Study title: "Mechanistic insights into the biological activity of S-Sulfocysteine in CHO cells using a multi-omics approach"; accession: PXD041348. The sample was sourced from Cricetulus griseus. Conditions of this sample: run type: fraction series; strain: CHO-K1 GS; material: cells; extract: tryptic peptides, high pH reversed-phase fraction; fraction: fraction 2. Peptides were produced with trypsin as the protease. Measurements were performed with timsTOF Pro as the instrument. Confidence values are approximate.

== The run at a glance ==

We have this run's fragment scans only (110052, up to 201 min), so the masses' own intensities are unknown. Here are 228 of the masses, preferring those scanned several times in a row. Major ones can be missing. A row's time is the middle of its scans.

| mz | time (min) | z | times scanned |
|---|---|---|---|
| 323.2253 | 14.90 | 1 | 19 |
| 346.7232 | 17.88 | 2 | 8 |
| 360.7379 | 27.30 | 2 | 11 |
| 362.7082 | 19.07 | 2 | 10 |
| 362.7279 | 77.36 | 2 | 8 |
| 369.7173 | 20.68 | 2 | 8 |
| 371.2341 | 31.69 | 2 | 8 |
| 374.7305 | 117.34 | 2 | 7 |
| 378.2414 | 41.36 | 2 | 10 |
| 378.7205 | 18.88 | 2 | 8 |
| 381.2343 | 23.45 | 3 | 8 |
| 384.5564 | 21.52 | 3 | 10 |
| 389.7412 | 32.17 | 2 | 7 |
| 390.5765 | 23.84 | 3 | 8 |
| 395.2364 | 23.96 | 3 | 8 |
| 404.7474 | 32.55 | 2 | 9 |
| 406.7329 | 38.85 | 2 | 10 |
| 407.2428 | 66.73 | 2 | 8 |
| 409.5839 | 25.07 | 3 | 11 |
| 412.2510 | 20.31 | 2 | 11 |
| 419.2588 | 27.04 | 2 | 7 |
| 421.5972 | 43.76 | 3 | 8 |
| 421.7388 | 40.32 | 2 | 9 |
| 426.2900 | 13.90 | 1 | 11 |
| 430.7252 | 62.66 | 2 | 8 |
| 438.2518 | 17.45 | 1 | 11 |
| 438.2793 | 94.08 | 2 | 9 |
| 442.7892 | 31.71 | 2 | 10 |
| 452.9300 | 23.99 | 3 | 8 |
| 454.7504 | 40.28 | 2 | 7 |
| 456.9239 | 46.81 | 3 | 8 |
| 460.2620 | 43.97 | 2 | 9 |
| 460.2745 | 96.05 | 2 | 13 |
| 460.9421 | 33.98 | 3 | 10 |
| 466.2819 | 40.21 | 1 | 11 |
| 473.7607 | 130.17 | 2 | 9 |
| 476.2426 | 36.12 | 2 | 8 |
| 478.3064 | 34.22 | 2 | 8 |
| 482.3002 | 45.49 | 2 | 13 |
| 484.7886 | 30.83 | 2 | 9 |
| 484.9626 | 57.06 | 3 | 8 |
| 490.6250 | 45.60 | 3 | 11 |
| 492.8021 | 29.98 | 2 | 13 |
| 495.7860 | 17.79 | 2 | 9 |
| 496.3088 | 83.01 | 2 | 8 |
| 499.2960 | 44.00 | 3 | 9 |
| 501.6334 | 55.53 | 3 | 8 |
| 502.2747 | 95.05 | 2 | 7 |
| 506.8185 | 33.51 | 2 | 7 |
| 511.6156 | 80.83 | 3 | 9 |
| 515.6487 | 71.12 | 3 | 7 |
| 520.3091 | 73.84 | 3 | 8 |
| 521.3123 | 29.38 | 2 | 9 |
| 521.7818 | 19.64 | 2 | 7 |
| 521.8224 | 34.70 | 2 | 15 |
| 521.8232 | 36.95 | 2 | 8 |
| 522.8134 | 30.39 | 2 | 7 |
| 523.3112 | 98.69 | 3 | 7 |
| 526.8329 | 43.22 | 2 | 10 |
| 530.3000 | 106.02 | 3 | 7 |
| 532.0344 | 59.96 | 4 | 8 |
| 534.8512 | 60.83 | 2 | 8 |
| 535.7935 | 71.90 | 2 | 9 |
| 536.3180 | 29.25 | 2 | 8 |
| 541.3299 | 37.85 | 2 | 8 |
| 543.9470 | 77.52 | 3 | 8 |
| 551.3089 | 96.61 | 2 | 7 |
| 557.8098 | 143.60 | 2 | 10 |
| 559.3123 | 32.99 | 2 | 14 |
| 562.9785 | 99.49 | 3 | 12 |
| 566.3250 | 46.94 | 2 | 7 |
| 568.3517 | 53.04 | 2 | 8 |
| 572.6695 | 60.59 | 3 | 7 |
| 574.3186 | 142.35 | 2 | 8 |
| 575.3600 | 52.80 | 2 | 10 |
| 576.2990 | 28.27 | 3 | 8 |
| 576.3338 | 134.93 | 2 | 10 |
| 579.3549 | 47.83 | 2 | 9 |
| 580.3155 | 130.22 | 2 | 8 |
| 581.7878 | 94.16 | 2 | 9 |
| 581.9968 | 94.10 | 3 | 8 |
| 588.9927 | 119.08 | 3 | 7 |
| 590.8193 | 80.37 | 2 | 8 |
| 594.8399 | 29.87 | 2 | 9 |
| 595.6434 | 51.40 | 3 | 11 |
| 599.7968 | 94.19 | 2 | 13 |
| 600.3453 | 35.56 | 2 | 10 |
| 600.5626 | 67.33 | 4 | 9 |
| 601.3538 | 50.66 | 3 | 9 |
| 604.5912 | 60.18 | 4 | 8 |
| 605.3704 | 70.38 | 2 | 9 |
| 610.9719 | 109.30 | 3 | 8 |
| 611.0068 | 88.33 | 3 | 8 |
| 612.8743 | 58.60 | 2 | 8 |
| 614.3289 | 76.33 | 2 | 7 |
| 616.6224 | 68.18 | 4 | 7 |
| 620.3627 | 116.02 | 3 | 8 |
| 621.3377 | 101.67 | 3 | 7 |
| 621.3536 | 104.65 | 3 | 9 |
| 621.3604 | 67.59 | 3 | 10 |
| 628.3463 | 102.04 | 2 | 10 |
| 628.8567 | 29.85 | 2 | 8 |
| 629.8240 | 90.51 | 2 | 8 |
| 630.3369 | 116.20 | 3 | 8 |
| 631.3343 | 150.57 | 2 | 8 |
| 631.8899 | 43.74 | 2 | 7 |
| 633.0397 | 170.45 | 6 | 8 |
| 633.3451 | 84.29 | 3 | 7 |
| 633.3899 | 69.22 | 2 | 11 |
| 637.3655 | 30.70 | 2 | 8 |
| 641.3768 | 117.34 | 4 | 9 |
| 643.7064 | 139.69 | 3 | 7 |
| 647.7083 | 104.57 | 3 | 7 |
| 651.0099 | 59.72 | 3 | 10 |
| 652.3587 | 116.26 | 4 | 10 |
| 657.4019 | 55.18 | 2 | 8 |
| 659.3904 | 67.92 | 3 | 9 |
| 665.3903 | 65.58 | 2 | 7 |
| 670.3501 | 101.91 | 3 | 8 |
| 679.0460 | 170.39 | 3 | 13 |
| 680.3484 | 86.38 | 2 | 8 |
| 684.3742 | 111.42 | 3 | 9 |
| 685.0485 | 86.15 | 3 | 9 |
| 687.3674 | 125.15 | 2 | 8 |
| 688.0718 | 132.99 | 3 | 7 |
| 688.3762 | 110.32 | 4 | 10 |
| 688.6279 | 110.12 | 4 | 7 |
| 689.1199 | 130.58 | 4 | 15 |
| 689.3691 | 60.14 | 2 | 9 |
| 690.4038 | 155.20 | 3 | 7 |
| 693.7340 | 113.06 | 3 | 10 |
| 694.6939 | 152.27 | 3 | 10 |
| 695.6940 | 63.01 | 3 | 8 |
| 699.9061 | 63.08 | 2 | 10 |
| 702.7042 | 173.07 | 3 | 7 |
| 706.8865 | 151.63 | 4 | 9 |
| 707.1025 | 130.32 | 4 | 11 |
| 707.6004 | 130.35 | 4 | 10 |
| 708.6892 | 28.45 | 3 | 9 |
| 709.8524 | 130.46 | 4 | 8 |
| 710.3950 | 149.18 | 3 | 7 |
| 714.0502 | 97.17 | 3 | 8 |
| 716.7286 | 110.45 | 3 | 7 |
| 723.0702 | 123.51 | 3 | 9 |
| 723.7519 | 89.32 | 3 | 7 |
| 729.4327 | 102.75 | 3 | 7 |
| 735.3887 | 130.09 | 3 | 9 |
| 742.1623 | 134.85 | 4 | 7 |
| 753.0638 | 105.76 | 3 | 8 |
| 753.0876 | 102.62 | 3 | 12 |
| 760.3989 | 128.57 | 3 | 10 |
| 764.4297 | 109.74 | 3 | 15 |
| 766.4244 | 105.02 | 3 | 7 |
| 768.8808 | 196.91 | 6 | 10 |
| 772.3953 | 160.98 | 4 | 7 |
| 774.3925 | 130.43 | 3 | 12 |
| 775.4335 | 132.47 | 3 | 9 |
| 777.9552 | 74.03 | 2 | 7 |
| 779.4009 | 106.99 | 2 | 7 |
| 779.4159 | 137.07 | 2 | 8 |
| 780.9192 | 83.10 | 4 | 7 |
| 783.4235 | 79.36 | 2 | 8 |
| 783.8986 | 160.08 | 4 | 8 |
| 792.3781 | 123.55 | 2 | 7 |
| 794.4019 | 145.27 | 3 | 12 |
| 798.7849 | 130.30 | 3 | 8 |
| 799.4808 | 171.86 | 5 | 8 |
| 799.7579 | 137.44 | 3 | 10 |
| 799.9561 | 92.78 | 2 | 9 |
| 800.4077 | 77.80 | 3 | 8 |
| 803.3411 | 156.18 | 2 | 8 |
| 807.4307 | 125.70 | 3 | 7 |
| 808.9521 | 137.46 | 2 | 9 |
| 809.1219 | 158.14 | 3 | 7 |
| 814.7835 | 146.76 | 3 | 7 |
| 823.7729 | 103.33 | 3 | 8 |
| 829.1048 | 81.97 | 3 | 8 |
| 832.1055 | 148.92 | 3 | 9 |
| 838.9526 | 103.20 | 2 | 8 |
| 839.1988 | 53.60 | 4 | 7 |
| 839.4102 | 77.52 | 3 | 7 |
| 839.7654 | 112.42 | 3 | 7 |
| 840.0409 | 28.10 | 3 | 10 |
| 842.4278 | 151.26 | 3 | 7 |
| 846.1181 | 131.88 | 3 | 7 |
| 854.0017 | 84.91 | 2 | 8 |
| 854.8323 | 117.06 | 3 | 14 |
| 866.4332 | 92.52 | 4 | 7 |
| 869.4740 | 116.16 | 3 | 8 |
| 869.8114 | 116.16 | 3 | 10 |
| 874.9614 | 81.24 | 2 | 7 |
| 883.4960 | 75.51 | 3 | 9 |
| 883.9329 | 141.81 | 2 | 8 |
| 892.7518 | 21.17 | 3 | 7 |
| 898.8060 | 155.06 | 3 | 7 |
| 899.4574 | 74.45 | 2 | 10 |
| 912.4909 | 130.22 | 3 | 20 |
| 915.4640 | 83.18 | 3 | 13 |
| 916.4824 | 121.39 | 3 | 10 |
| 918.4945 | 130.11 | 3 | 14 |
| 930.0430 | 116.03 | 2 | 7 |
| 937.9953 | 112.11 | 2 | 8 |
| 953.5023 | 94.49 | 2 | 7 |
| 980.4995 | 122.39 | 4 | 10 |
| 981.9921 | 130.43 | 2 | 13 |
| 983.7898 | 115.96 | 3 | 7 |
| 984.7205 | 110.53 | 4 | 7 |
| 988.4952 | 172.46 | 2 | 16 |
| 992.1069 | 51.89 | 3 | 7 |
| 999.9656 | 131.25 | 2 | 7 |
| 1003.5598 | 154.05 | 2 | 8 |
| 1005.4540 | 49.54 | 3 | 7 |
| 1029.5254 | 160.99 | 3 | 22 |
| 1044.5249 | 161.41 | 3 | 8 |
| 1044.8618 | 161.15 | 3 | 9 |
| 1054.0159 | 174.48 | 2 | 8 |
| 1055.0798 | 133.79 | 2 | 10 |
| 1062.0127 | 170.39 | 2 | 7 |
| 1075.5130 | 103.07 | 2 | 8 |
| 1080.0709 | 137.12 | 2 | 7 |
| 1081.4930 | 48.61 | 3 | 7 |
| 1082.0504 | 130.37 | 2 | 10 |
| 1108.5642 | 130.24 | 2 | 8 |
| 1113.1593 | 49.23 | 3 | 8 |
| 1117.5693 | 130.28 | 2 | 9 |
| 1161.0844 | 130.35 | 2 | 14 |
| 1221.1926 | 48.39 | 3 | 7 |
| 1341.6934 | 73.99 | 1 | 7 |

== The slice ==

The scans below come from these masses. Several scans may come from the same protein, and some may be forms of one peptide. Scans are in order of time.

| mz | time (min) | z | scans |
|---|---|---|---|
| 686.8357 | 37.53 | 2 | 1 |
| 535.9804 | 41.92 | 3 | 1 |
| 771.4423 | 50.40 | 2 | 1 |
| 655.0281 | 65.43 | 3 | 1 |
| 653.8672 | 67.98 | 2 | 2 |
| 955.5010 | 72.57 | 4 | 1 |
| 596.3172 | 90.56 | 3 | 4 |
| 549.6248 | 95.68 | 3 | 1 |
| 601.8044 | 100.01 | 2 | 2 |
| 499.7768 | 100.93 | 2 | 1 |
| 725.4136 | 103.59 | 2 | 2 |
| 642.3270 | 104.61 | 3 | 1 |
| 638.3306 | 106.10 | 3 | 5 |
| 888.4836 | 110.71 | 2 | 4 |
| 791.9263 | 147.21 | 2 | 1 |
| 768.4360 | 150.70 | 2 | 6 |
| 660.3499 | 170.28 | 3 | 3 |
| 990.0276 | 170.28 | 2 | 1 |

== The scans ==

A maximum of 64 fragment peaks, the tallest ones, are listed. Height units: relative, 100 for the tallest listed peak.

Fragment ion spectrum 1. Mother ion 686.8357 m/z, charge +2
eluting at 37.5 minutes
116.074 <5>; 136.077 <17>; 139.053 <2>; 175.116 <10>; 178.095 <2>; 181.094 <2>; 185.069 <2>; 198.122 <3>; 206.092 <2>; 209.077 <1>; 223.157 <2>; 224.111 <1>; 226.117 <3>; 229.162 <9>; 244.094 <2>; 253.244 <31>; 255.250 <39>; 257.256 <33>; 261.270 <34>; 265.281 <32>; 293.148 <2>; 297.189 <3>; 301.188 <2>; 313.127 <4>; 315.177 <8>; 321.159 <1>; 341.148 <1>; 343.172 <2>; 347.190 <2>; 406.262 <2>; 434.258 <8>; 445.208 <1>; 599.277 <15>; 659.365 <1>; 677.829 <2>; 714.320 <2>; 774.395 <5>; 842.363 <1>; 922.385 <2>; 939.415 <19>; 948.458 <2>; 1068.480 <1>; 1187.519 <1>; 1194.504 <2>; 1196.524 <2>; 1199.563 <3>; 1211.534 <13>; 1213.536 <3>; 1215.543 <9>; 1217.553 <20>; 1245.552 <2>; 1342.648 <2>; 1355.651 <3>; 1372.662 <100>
Interpreted peaks:
ion	m/z
y1	175.116
y5	599.277
y7	842.363
y8	939.415
b1	434.258
b3	659.365
b4	774.395
b6	948.458
y2-NH3	321.159
y8-NH3	922.385
a1	406.262
p-H2O^2	677.829
p	1372.662
immonium Y	136.077
Proposed sequence: [+304.2071]-EPQDSSSYR - 0.99

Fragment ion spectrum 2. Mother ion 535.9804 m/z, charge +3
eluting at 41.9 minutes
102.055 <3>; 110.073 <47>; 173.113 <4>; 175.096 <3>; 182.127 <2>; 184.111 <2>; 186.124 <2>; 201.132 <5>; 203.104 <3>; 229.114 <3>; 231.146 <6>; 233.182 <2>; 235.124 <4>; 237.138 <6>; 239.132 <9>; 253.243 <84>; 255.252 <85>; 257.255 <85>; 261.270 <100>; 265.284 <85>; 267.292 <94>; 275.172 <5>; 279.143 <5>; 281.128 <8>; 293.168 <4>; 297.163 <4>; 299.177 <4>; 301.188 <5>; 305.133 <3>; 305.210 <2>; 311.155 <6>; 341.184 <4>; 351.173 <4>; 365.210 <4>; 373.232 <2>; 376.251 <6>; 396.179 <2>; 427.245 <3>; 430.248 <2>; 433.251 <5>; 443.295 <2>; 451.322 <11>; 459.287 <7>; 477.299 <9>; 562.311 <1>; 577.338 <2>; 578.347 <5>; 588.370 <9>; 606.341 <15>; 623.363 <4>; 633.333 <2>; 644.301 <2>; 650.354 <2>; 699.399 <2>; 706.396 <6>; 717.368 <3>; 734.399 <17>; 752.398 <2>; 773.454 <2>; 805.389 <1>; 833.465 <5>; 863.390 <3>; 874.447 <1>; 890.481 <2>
Interpreted peaks:
ion	m/z
y1	451.322
y2	588.370
y4	773.454
b1	376.251
b2	477.299
b3	606.341
b4	734.399
b5	833.465
b6	890.481
y3-NH3	699.399
b2-H2O	459.287
b4-NH3	717.368
a3	578.347
immonium E	102.055
immonium H	110.073
Proposed sequence: [+304.2071]-ATEQVGQHK[+304.2071] - 0.95

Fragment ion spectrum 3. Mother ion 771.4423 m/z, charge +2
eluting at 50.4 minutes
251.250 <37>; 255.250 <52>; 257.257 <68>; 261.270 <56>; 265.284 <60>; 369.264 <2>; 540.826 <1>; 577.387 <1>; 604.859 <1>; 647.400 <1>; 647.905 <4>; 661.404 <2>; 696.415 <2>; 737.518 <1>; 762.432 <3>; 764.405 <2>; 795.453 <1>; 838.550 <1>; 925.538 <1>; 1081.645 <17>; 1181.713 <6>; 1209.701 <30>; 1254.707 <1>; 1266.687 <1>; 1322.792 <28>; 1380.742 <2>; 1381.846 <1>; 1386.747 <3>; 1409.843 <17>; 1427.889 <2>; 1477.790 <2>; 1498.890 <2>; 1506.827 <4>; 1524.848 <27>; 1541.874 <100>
Interpreted peaks:
ion	m/z
b1	737.518
b2	838.550
b4	1081.645
b5	1209.701
b6	1322.792
b7	1409.843
b7-H2O^2	696.415
a5	1181.713
p-H2O^2	762.432
p	1541.874
Proposed sequence: [+304.2071]-K[+304.2071]TQDQISN - 0.98

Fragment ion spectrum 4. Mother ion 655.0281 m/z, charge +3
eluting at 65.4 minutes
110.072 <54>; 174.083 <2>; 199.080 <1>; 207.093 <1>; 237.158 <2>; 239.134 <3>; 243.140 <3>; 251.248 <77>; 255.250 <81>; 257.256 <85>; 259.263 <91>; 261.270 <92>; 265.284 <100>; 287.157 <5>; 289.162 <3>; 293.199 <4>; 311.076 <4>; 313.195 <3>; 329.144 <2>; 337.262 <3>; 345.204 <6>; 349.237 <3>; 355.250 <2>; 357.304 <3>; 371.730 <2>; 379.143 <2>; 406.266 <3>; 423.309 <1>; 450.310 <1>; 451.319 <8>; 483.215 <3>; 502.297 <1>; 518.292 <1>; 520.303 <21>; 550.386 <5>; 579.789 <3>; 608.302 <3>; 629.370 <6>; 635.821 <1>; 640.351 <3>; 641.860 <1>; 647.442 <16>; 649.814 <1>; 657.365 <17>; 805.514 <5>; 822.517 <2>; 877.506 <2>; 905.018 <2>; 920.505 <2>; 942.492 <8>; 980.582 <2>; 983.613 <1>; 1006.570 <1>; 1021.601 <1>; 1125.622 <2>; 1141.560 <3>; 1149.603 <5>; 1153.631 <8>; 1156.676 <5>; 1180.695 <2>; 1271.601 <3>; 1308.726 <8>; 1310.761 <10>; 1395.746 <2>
Interpreted peaks:
ion	m/z
y1	451.319
y2	550.386
y3	647.442
y5	805.514
y7	1021.601
b1	406.266
b2	520.303
b3	657.365
b6	942.492
b8^2	579.789
b9^2	608.302
b2-H2O	502.297
b8-NH3	1141.560
b10-H2O^2	649.814
a3	629.370
immonium H	110.072
Proposed sequence: [+304.2071]-TNHLGDTDGTPVK[+304.2071] - 0.99

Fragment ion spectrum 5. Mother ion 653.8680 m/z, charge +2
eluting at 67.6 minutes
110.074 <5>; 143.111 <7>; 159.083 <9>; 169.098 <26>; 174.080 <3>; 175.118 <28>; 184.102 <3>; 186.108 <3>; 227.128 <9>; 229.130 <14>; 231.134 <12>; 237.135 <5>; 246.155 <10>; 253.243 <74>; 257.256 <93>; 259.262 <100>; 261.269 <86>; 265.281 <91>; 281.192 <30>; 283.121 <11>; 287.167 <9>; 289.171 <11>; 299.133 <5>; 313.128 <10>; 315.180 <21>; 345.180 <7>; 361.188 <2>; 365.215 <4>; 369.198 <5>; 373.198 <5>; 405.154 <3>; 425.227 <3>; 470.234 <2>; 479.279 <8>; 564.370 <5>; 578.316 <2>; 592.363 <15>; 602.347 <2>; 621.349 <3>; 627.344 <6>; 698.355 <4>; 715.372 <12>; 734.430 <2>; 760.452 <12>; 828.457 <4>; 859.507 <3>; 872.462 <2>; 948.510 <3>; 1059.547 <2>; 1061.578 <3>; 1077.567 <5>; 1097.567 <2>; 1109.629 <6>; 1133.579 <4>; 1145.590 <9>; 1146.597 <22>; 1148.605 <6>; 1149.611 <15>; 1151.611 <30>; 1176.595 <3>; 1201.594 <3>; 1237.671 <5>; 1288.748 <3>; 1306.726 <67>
Interpreted peaks:
ion	m/z
y1	175.118
y2	246.155
y3	361.188
y7	715.372
y8	828.457
b2	479.279
b3	592.363
b5	760.452
b8	1061.578
y2-NH3	229.130
y7-NH3	698.355
a3	564.370
p	1306.726
Proposed sequence: [+304.2071]-SSLPAVSDAR - 0.90

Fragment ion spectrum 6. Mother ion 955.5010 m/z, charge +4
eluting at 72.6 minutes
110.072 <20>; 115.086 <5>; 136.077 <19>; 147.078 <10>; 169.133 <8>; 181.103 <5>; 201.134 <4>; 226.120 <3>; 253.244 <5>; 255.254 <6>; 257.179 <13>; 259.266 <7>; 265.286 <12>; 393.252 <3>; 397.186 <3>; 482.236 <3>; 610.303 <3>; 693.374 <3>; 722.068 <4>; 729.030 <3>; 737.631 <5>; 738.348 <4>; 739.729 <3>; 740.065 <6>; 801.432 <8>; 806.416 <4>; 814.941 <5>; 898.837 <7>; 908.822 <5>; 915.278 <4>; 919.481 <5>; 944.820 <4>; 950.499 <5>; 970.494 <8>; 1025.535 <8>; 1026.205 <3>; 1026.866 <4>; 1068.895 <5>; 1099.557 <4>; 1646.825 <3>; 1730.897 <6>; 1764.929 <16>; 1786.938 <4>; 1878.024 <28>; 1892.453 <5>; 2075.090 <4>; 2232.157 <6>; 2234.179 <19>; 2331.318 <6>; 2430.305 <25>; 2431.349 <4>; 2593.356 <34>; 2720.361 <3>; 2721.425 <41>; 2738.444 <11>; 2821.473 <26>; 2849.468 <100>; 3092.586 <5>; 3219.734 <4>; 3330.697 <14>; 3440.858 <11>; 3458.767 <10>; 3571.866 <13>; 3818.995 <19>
Interpreted peaks:
ion	m/z
y1	147.078
y8	970.494
b12	1764.929
b13	1878.024
b17	2234.179
b19	2430.305
b20	2593.356
b21	2721.425
b22	2849.468
b22^3	950.499
b24^3	1025.535
b26	3330.697
b27	3458.767
b28	3571.866
a22	2821.473
p	3818.995
internal QP	226.120
internal QQQP	482.236
immonium H	110.072
immonium Y	136.077
Proposed sequence: [+304.2071]-RPPEQQQPQPHHIPTSAPVYQQPQQQQLTQ - 0.70

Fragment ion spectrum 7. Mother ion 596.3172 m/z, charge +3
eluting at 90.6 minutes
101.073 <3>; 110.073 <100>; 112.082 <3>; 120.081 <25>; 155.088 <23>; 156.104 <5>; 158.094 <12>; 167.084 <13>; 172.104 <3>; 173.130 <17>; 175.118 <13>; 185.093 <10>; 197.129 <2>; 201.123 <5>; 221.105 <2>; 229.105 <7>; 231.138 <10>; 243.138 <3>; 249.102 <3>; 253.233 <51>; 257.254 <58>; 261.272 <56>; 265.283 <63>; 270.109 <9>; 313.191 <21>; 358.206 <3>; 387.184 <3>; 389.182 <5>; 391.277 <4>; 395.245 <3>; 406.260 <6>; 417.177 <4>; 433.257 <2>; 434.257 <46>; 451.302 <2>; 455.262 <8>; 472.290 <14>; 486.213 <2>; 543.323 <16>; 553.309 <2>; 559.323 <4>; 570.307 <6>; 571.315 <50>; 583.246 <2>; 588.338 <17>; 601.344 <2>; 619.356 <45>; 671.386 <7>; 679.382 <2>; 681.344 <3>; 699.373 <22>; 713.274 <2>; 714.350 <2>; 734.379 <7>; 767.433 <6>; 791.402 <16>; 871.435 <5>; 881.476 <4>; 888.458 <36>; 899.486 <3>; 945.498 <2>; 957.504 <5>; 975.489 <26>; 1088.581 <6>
Interpreted peaks:
ion	m/z
y1	175.118
y4	472.290
y5	619.356
y6	734.379
y7	791.402
y8	888.458
y9	975.489
y10	1088.581
b1	434.257
b2	571.315
b3	699.373
b5	899.486
y1-NH3	158.094
y3-NH3	358.206
y4-NH3	455.262
y5-H2O	601.344
y8-NH3	871.435
b2-H2O	553.309
b5-H2O	881.476
a1	406.260
a2	543.323
a3	671.386
internal IS-CO	173.130
internal SP	185.093
internal IS	201.123
internal PGD	270.109
internal PGDF	417.177
immonium H	110.073
immonium F	120.081
Proposed sequence: [+304.2071]-EHQISPGDFPSLR - 0.99

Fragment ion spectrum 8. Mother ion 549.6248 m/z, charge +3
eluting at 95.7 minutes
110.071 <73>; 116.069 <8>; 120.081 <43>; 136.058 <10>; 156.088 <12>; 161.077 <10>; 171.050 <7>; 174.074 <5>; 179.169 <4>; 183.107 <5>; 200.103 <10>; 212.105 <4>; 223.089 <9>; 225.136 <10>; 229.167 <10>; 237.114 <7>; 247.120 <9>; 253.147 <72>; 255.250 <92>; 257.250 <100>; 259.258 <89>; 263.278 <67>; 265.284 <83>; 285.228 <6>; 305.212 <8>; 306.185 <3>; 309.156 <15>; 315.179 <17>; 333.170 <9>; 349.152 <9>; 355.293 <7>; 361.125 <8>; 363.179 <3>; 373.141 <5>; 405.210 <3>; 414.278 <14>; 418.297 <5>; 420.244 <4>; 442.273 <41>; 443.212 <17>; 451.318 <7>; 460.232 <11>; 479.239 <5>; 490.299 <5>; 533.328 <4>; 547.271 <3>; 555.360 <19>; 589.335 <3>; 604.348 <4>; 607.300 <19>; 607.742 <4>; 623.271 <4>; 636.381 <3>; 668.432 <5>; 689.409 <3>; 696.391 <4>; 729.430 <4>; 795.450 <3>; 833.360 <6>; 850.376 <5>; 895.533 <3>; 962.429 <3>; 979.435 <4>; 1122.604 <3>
Interpreted peaks:
ion	m/z
y3	363.179
y4	460.232
y5	607.300
y7	850.376
y8	979.435
b1	442.273
b2	555.360
b3	668.432
y4-NH3	443.212
y7-NH3	833.360
a1	414.278
immonium H	110.071
immonium F	120.081
intact tag	305.212
Proposed sequence: [+304.2071]-HLIEQDFPGMR - 0.99

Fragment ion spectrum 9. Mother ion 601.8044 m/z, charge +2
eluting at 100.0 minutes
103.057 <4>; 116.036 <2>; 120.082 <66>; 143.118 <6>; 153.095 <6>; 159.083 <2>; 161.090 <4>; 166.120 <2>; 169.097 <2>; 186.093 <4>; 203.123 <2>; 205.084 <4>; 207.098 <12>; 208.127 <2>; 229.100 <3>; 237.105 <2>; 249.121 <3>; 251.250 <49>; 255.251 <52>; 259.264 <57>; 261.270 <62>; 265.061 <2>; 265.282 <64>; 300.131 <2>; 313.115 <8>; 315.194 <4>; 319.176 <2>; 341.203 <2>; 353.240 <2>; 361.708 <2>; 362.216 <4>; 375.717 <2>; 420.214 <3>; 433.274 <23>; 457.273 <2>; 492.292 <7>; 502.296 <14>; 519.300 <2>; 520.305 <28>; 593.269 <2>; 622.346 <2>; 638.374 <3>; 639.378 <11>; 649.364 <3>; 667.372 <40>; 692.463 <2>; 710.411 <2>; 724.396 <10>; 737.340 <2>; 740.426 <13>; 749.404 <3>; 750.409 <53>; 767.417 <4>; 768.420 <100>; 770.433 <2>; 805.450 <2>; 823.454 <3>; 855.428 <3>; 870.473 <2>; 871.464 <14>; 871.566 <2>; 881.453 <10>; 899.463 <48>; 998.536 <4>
Interpreted peaks:
ion	m/z
y2	205.084
b1	433.274
b2	520.305
b3	667.372
b4	768.420
b5	899.463
b6	998.536
y1-H2O	116.036
b2-H2O	502.296
b3-H2O	649.364
b4-H2O	750.409
b5-H2O	881.453
a3	639.378
a4	740.426
a5	871.464
immonium F	120.082
Proposed sequence: [+304.2071]-QSFTMVAD - 0.98

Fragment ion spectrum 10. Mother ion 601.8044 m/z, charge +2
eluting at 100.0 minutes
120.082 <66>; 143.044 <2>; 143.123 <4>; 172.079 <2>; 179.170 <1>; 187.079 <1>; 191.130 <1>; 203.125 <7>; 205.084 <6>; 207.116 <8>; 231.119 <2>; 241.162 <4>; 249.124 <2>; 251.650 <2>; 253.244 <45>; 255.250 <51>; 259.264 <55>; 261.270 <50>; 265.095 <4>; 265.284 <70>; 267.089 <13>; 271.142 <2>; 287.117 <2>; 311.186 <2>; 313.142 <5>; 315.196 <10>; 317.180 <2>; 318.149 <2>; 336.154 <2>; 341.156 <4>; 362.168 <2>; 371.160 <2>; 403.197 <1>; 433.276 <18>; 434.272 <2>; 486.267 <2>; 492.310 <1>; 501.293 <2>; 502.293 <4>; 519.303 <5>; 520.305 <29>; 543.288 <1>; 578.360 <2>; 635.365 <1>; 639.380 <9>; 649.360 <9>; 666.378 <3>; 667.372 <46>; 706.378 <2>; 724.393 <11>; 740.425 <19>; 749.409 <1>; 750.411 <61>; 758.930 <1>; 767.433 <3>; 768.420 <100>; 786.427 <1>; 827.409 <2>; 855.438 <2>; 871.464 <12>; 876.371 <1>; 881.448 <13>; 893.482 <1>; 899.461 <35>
Same precursor as scan 9 and at about the same time. Shared peaks include scan 9's b1, b2, b3, b4, b5 and y2.
Interpreted peaks:
ion	m/z
y2	205.084
b1	433.276
b2	520.305
b3	667.372
b4	768.420
b5	899.461
b2-H2O	502.293
b3-H2O	649.360
b4-H2O	750.411
b5-H2O	881.448
a2	492.310
a3	639.380
a4	740.425
a5	871.464
internal FT	249.124
internal SFT	336.154
immonium F	120.082
Proposed sequence: [+304.2071]-QSFTMVAD - 0.98

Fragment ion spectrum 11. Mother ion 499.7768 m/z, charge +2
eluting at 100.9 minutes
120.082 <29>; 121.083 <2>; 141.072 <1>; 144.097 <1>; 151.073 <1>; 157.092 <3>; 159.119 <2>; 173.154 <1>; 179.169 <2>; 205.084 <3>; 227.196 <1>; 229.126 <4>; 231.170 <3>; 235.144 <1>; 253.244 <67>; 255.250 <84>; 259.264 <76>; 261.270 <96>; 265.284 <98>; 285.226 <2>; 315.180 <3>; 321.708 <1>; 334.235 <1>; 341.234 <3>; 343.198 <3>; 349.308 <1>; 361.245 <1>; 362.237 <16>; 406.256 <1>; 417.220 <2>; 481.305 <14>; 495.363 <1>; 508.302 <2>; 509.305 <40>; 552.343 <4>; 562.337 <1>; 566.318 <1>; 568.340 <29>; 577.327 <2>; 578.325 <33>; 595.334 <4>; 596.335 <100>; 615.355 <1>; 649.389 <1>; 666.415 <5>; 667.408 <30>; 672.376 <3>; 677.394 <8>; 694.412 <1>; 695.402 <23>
Interpreted peaks:
ion	m/z
y2	205.084
b1	362.237
b2	509.305
b3	596.335
b4	695.402
b3-H2O	578.325
b4-H2O	677.394
a1	334.235
a2	481.305
a3	568.340
a4	667.408
immonium F	120.082
Proposed sequence: [+304.2071]-GFSVVAD - 0.90

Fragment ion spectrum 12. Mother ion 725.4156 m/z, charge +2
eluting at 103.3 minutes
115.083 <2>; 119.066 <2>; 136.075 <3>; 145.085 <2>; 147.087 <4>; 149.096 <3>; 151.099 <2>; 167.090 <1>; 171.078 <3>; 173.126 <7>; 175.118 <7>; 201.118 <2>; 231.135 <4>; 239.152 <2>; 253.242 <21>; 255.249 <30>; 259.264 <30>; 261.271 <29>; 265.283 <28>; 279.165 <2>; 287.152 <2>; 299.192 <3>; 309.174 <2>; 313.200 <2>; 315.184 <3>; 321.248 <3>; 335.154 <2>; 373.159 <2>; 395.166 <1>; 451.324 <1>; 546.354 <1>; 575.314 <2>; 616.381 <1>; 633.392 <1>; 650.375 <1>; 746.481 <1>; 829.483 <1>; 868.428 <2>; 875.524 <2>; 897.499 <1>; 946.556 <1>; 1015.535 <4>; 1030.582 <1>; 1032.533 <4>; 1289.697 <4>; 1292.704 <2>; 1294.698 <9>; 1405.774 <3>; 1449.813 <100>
Interpreted peaks:
ion	m/z
y1	175.118
y5	575.314
y9	1032.533
b2	546.354
b3	633.392
b4	746.481
b5	875.524
b6	946.556
b7-NH3	1030.582
Proposed sequence: [+304.2071]-IQSLEATVER - 0.90

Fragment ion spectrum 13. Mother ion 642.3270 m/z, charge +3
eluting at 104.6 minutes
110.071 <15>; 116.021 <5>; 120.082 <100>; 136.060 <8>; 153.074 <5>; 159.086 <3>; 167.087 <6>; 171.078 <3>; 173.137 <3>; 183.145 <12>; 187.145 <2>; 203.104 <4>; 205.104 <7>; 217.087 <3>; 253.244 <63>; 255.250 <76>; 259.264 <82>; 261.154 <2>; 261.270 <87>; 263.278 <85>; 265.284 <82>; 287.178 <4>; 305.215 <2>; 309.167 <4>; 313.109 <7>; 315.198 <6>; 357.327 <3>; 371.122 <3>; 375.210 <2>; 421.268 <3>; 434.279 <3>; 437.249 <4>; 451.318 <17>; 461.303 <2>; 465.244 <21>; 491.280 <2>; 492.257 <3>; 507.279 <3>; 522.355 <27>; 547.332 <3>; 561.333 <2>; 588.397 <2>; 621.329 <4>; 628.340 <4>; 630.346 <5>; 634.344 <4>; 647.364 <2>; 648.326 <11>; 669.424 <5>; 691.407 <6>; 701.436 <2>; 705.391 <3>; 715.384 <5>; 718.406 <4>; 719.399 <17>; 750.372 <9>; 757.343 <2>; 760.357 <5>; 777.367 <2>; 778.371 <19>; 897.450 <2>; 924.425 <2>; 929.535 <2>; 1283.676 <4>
Interpreted peaks:
ion	m/z
y1	451.318
y2	522.355
y3	669.424
b1	465.244
b4	778.371
y6-NH3^2	492.257
b4-H2O	760.357
a1	437.249
a3	621.329
a4	750.372
immonium F	120.082
intact tag	305.215
Proposed sequence: [+304.2071]-C[+57.0215]PSEFDDTFAK[+304.2071] - 0.99

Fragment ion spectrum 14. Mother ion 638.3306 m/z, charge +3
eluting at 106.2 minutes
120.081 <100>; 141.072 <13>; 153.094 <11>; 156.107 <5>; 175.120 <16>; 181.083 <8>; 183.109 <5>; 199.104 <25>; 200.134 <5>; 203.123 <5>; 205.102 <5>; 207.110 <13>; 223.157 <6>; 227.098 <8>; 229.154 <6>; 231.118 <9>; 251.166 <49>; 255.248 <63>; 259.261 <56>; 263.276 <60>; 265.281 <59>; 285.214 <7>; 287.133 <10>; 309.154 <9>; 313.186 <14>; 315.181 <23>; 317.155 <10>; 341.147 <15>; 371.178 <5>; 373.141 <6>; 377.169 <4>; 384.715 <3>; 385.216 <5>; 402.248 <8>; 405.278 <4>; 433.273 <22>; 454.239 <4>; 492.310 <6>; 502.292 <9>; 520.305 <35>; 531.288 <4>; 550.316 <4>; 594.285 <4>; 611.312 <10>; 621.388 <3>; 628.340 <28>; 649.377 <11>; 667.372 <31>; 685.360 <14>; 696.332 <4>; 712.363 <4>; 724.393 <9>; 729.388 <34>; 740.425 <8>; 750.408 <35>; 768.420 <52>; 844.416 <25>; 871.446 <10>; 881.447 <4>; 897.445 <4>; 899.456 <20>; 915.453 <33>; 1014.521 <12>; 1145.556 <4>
Against scan 9, this peptide measures about 710.38 Da heavier. Recurring here: scan 9's b1, b2, b3, b4 and b5. Moved by the same mass: scan 9's y2 to 915.453 (y8 here).
Interpreted peaks:
ion	m/z
y1	175.120
y3	402.248
y4	531.288
y5	628.340
y6	729.388
y7	844.416
y8	915.453
y9	1014.521
y10	1145.556
b1	433.273
b2	520.305
b3	667.372
b4	768.420
b5	899.456
y3-NH3	385.216
y5-NH3	611.312
y6-NH3	712.363
y8-H2O	897.445
b2-H2O	502.292
b4-H2O	750.408
b5-H2O	881.447
a1	405.278
a2	492.310
a4	740.425
internal MV-CO	203.123
internal MV	231.118
internal PEN	341.147
immonium F	120.081
Proposed sequence: [+304.2071]-QSFTMVADTPENLR - 0.99

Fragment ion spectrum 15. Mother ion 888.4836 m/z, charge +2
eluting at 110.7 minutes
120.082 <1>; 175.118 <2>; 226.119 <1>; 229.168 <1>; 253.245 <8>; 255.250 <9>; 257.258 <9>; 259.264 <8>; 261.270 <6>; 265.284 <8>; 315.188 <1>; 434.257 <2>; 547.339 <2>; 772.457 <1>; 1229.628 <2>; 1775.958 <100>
Interpreted peaks:
ion	m/z
y1	175.118
y11	1229.628
b1	434.257
b2	547.339
b4	772.457
p	1775.958
immonium F	120.082
Proposed sequence: [+304.2071]-ELPQFATGENLPR - 0.90

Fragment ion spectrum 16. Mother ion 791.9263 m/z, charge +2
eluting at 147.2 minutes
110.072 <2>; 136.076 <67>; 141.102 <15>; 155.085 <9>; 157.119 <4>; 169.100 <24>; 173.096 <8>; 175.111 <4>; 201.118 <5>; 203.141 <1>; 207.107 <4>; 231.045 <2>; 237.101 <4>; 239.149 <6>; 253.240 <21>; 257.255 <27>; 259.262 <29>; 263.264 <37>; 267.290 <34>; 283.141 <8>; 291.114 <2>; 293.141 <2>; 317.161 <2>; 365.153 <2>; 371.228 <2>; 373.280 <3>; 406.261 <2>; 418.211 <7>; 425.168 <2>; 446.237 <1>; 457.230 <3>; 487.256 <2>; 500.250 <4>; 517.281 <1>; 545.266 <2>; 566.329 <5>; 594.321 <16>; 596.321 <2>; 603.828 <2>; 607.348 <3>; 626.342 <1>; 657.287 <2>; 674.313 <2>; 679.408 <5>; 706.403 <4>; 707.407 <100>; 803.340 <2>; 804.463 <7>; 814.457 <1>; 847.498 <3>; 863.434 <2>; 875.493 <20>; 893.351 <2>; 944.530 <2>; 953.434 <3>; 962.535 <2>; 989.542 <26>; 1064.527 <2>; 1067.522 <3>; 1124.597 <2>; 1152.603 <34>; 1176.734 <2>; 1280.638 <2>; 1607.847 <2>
Interpreted peaks:
ion	m/z
y2	203.141
b1	406.261
b3	594.321
b4	707.407
b5	804.463
b6	875.493
b7	989.542
b8	1152.603
a3	566.329
a4	679.408
a6	847.498
internal PAN	283.141
internal PANYVE	674.313
immonium Y	136.076
Proposed sequence: [+304.2071]-TGMLPANYVEAI - 0.99

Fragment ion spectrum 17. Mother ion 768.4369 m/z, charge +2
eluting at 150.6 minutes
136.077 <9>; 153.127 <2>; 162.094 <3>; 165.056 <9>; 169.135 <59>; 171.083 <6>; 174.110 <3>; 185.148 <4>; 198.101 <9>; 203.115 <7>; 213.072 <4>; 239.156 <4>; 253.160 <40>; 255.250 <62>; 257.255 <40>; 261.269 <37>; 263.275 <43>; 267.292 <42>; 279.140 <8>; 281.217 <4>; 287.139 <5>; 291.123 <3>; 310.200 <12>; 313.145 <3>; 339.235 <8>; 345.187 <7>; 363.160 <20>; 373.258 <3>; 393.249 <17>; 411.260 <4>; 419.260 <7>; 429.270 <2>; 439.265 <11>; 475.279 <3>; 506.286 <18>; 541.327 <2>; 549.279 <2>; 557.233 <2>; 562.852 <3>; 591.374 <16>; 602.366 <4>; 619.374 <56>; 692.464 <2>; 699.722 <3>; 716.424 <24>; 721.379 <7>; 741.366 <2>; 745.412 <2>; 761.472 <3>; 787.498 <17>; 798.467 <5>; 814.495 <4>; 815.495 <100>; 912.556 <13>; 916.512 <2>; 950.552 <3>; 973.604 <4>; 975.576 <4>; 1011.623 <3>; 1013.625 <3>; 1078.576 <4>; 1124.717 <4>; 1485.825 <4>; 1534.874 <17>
Interpreted peaks:
ion	m/z
y6	721.379
b1	419.260
b2	506.286
b3	619.374
b4	716.424
b5	815.495
b6	912.556
b7	1011.623
b8	1124.717
b5-NH3	798.467
a3	591.374
a5	787.498
internal PVPV	393.249
immonium Y	136.077
Proposed sequence: [+304.2071]-NSLPVPVLETY - 0.99

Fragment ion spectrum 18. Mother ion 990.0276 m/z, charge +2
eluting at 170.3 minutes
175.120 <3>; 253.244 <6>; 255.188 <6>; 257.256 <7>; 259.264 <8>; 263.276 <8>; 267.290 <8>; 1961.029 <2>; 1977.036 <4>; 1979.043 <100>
Interpreted peaks:
ion	m/z
y1	175.120
p	1979.043
Proposed sequence: [+304.2071]-LLDTVDDMLANDIAR - 0.60

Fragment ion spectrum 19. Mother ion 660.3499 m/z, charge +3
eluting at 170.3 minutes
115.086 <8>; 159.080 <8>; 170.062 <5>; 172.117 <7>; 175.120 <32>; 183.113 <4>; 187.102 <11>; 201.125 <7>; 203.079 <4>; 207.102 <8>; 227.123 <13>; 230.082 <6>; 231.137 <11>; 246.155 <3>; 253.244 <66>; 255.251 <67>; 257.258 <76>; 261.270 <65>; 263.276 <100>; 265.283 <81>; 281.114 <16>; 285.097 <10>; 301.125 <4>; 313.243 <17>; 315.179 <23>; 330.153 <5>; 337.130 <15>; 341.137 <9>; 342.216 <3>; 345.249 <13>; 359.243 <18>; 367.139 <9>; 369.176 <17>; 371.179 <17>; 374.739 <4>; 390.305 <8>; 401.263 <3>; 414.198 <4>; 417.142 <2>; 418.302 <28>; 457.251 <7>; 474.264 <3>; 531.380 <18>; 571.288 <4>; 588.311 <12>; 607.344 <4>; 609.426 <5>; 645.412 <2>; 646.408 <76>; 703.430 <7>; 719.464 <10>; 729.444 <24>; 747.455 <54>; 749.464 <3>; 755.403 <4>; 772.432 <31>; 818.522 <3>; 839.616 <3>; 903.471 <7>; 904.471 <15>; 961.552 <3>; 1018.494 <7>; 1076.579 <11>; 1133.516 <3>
Interpreted peaks:
ion	m/z
y1	175.120
y2	246.155
y3	359.243
y4	474.264
y5	588.311
y7	772.432
y8	903.471
y9	1018.494
y10	1133.516
b1	418.302
b2	531.380
b3	646.408
b4	747.455
b6	961.552
b7	1076.579
y3-NH3	342.216
y5-NH3	571.288
y7-NH3	755.403
b4-H2O	729.444
a1	390.305
a4	719.464
internal LAND	414.198
Proposed sequence: [+304.2071]-LLDTVDDMLANDIAR - 0.99

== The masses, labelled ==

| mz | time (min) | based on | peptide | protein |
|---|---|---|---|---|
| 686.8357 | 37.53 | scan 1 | [+304.2071]-EPQDSSSYR | Lasp1 |
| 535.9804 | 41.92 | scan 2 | [+304.2071]-ATEQVGQHK[+304.2071] | Api5 |
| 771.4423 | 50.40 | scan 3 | [+304.2071]-K[+304.2071]TQDQISN | Lasp1 |
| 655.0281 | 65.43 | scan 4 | [+304.2071]-TNHLGDTDGTPVK[+304.2071] | TBC1 domain family member 1 (A0A8C2LNG2) |
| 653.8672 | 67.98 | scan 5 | [+304.2071]-SSLPAVSDAR | Wasf2 |
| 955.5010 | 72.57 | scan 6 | [+304.2071]-RPPEQQQPQPHHIPTSAPVYQQPQQQQLTQ (uncertain) | Lasp1, if the peptide is right |
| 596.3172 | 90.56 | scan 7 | [+304.2071]-EHQISPGDFPSLR | Ehd1 |
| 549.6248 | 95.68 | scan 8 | [+304.2071]-HLIEQDFPGMR | Ehd1 |
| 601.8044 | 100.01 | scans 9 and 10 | [+304.2071]-QSFTMVAD | Lasp1 |
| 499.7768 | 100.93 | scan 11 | [+304.2071]-GFSVVAD | Lasp1 |
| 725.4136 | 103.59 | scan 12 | [+304.2071]-IQSLEATVER | TBC1 domain family member 1 (A0A8C2LNG2) |
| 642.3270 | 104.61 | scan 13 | [+304.2071]-C[+57.0215]PSEFDDTFAK[+304.2071] | TBC1 domain family member 1 (A0A8C2LNG2) |
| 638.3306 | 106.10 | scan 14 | [+304.2071]-QSFTMVADTPENLR | Lasp1 |
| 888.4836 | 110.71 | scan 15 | [+304.2071]-ELPQFATGENLPR | Api5 |
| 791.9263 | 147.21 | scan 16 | [+304.2071]-TGMLPANYVEAI | Lasp1 |
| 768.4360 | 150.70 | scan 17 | [+304.2071]-NSLPVPVLETY | Wasf2 |
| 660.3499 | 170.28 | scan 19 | [+304.2071]-LLDTVDDMLANDIAR | Ehd1 |
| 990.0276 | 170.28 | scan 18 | [+304.2071]-LLDTVDDMLANDIAR (uncertain) | Ehd1, if the peptide is right |

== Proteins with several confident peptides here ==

- Scans 1, 3, 9, 10, 11, 14 and 16: 6 peptides of LIM and SH3 domain protein 1 (Lasp1, A0A3L7HCL7). These scans cover residues 60-73, 97-103, 112-119, 145-153 and 252-263 of its 263 residues. Scan 6 may belong here too.
- Scans 2 and 15: 2 peptides of Apoptosis inhibitor 5 (Api5, A0A9J7G9F8). These scans cover residues 17-25 and 85-97 of its 524 residues.
- Scans 4, 12 and 13: 3 peptides of TBC1 domain family member 1 (LOC100755731, A0A8C2LNG2). These scans cover residues 161-171, 727-739 and 1192-1201 of its 1252 residues.
- Scans 5 and 17: 2 peptides of Wiskott-Aldrich syndrome protein family member (Wasf2, A0A8C2QMD2). These scans cover residues 114-124 and 426-435 of its 496 residues.
- Scans 7, 8 and 19: 3 peptides of EH domain-containing protein 1 (Ehd1, A0A3L7HW61). These scans cover residues 77-87, 345-357 and 378-392 of its 534 residues. Scan 18 may belong here too.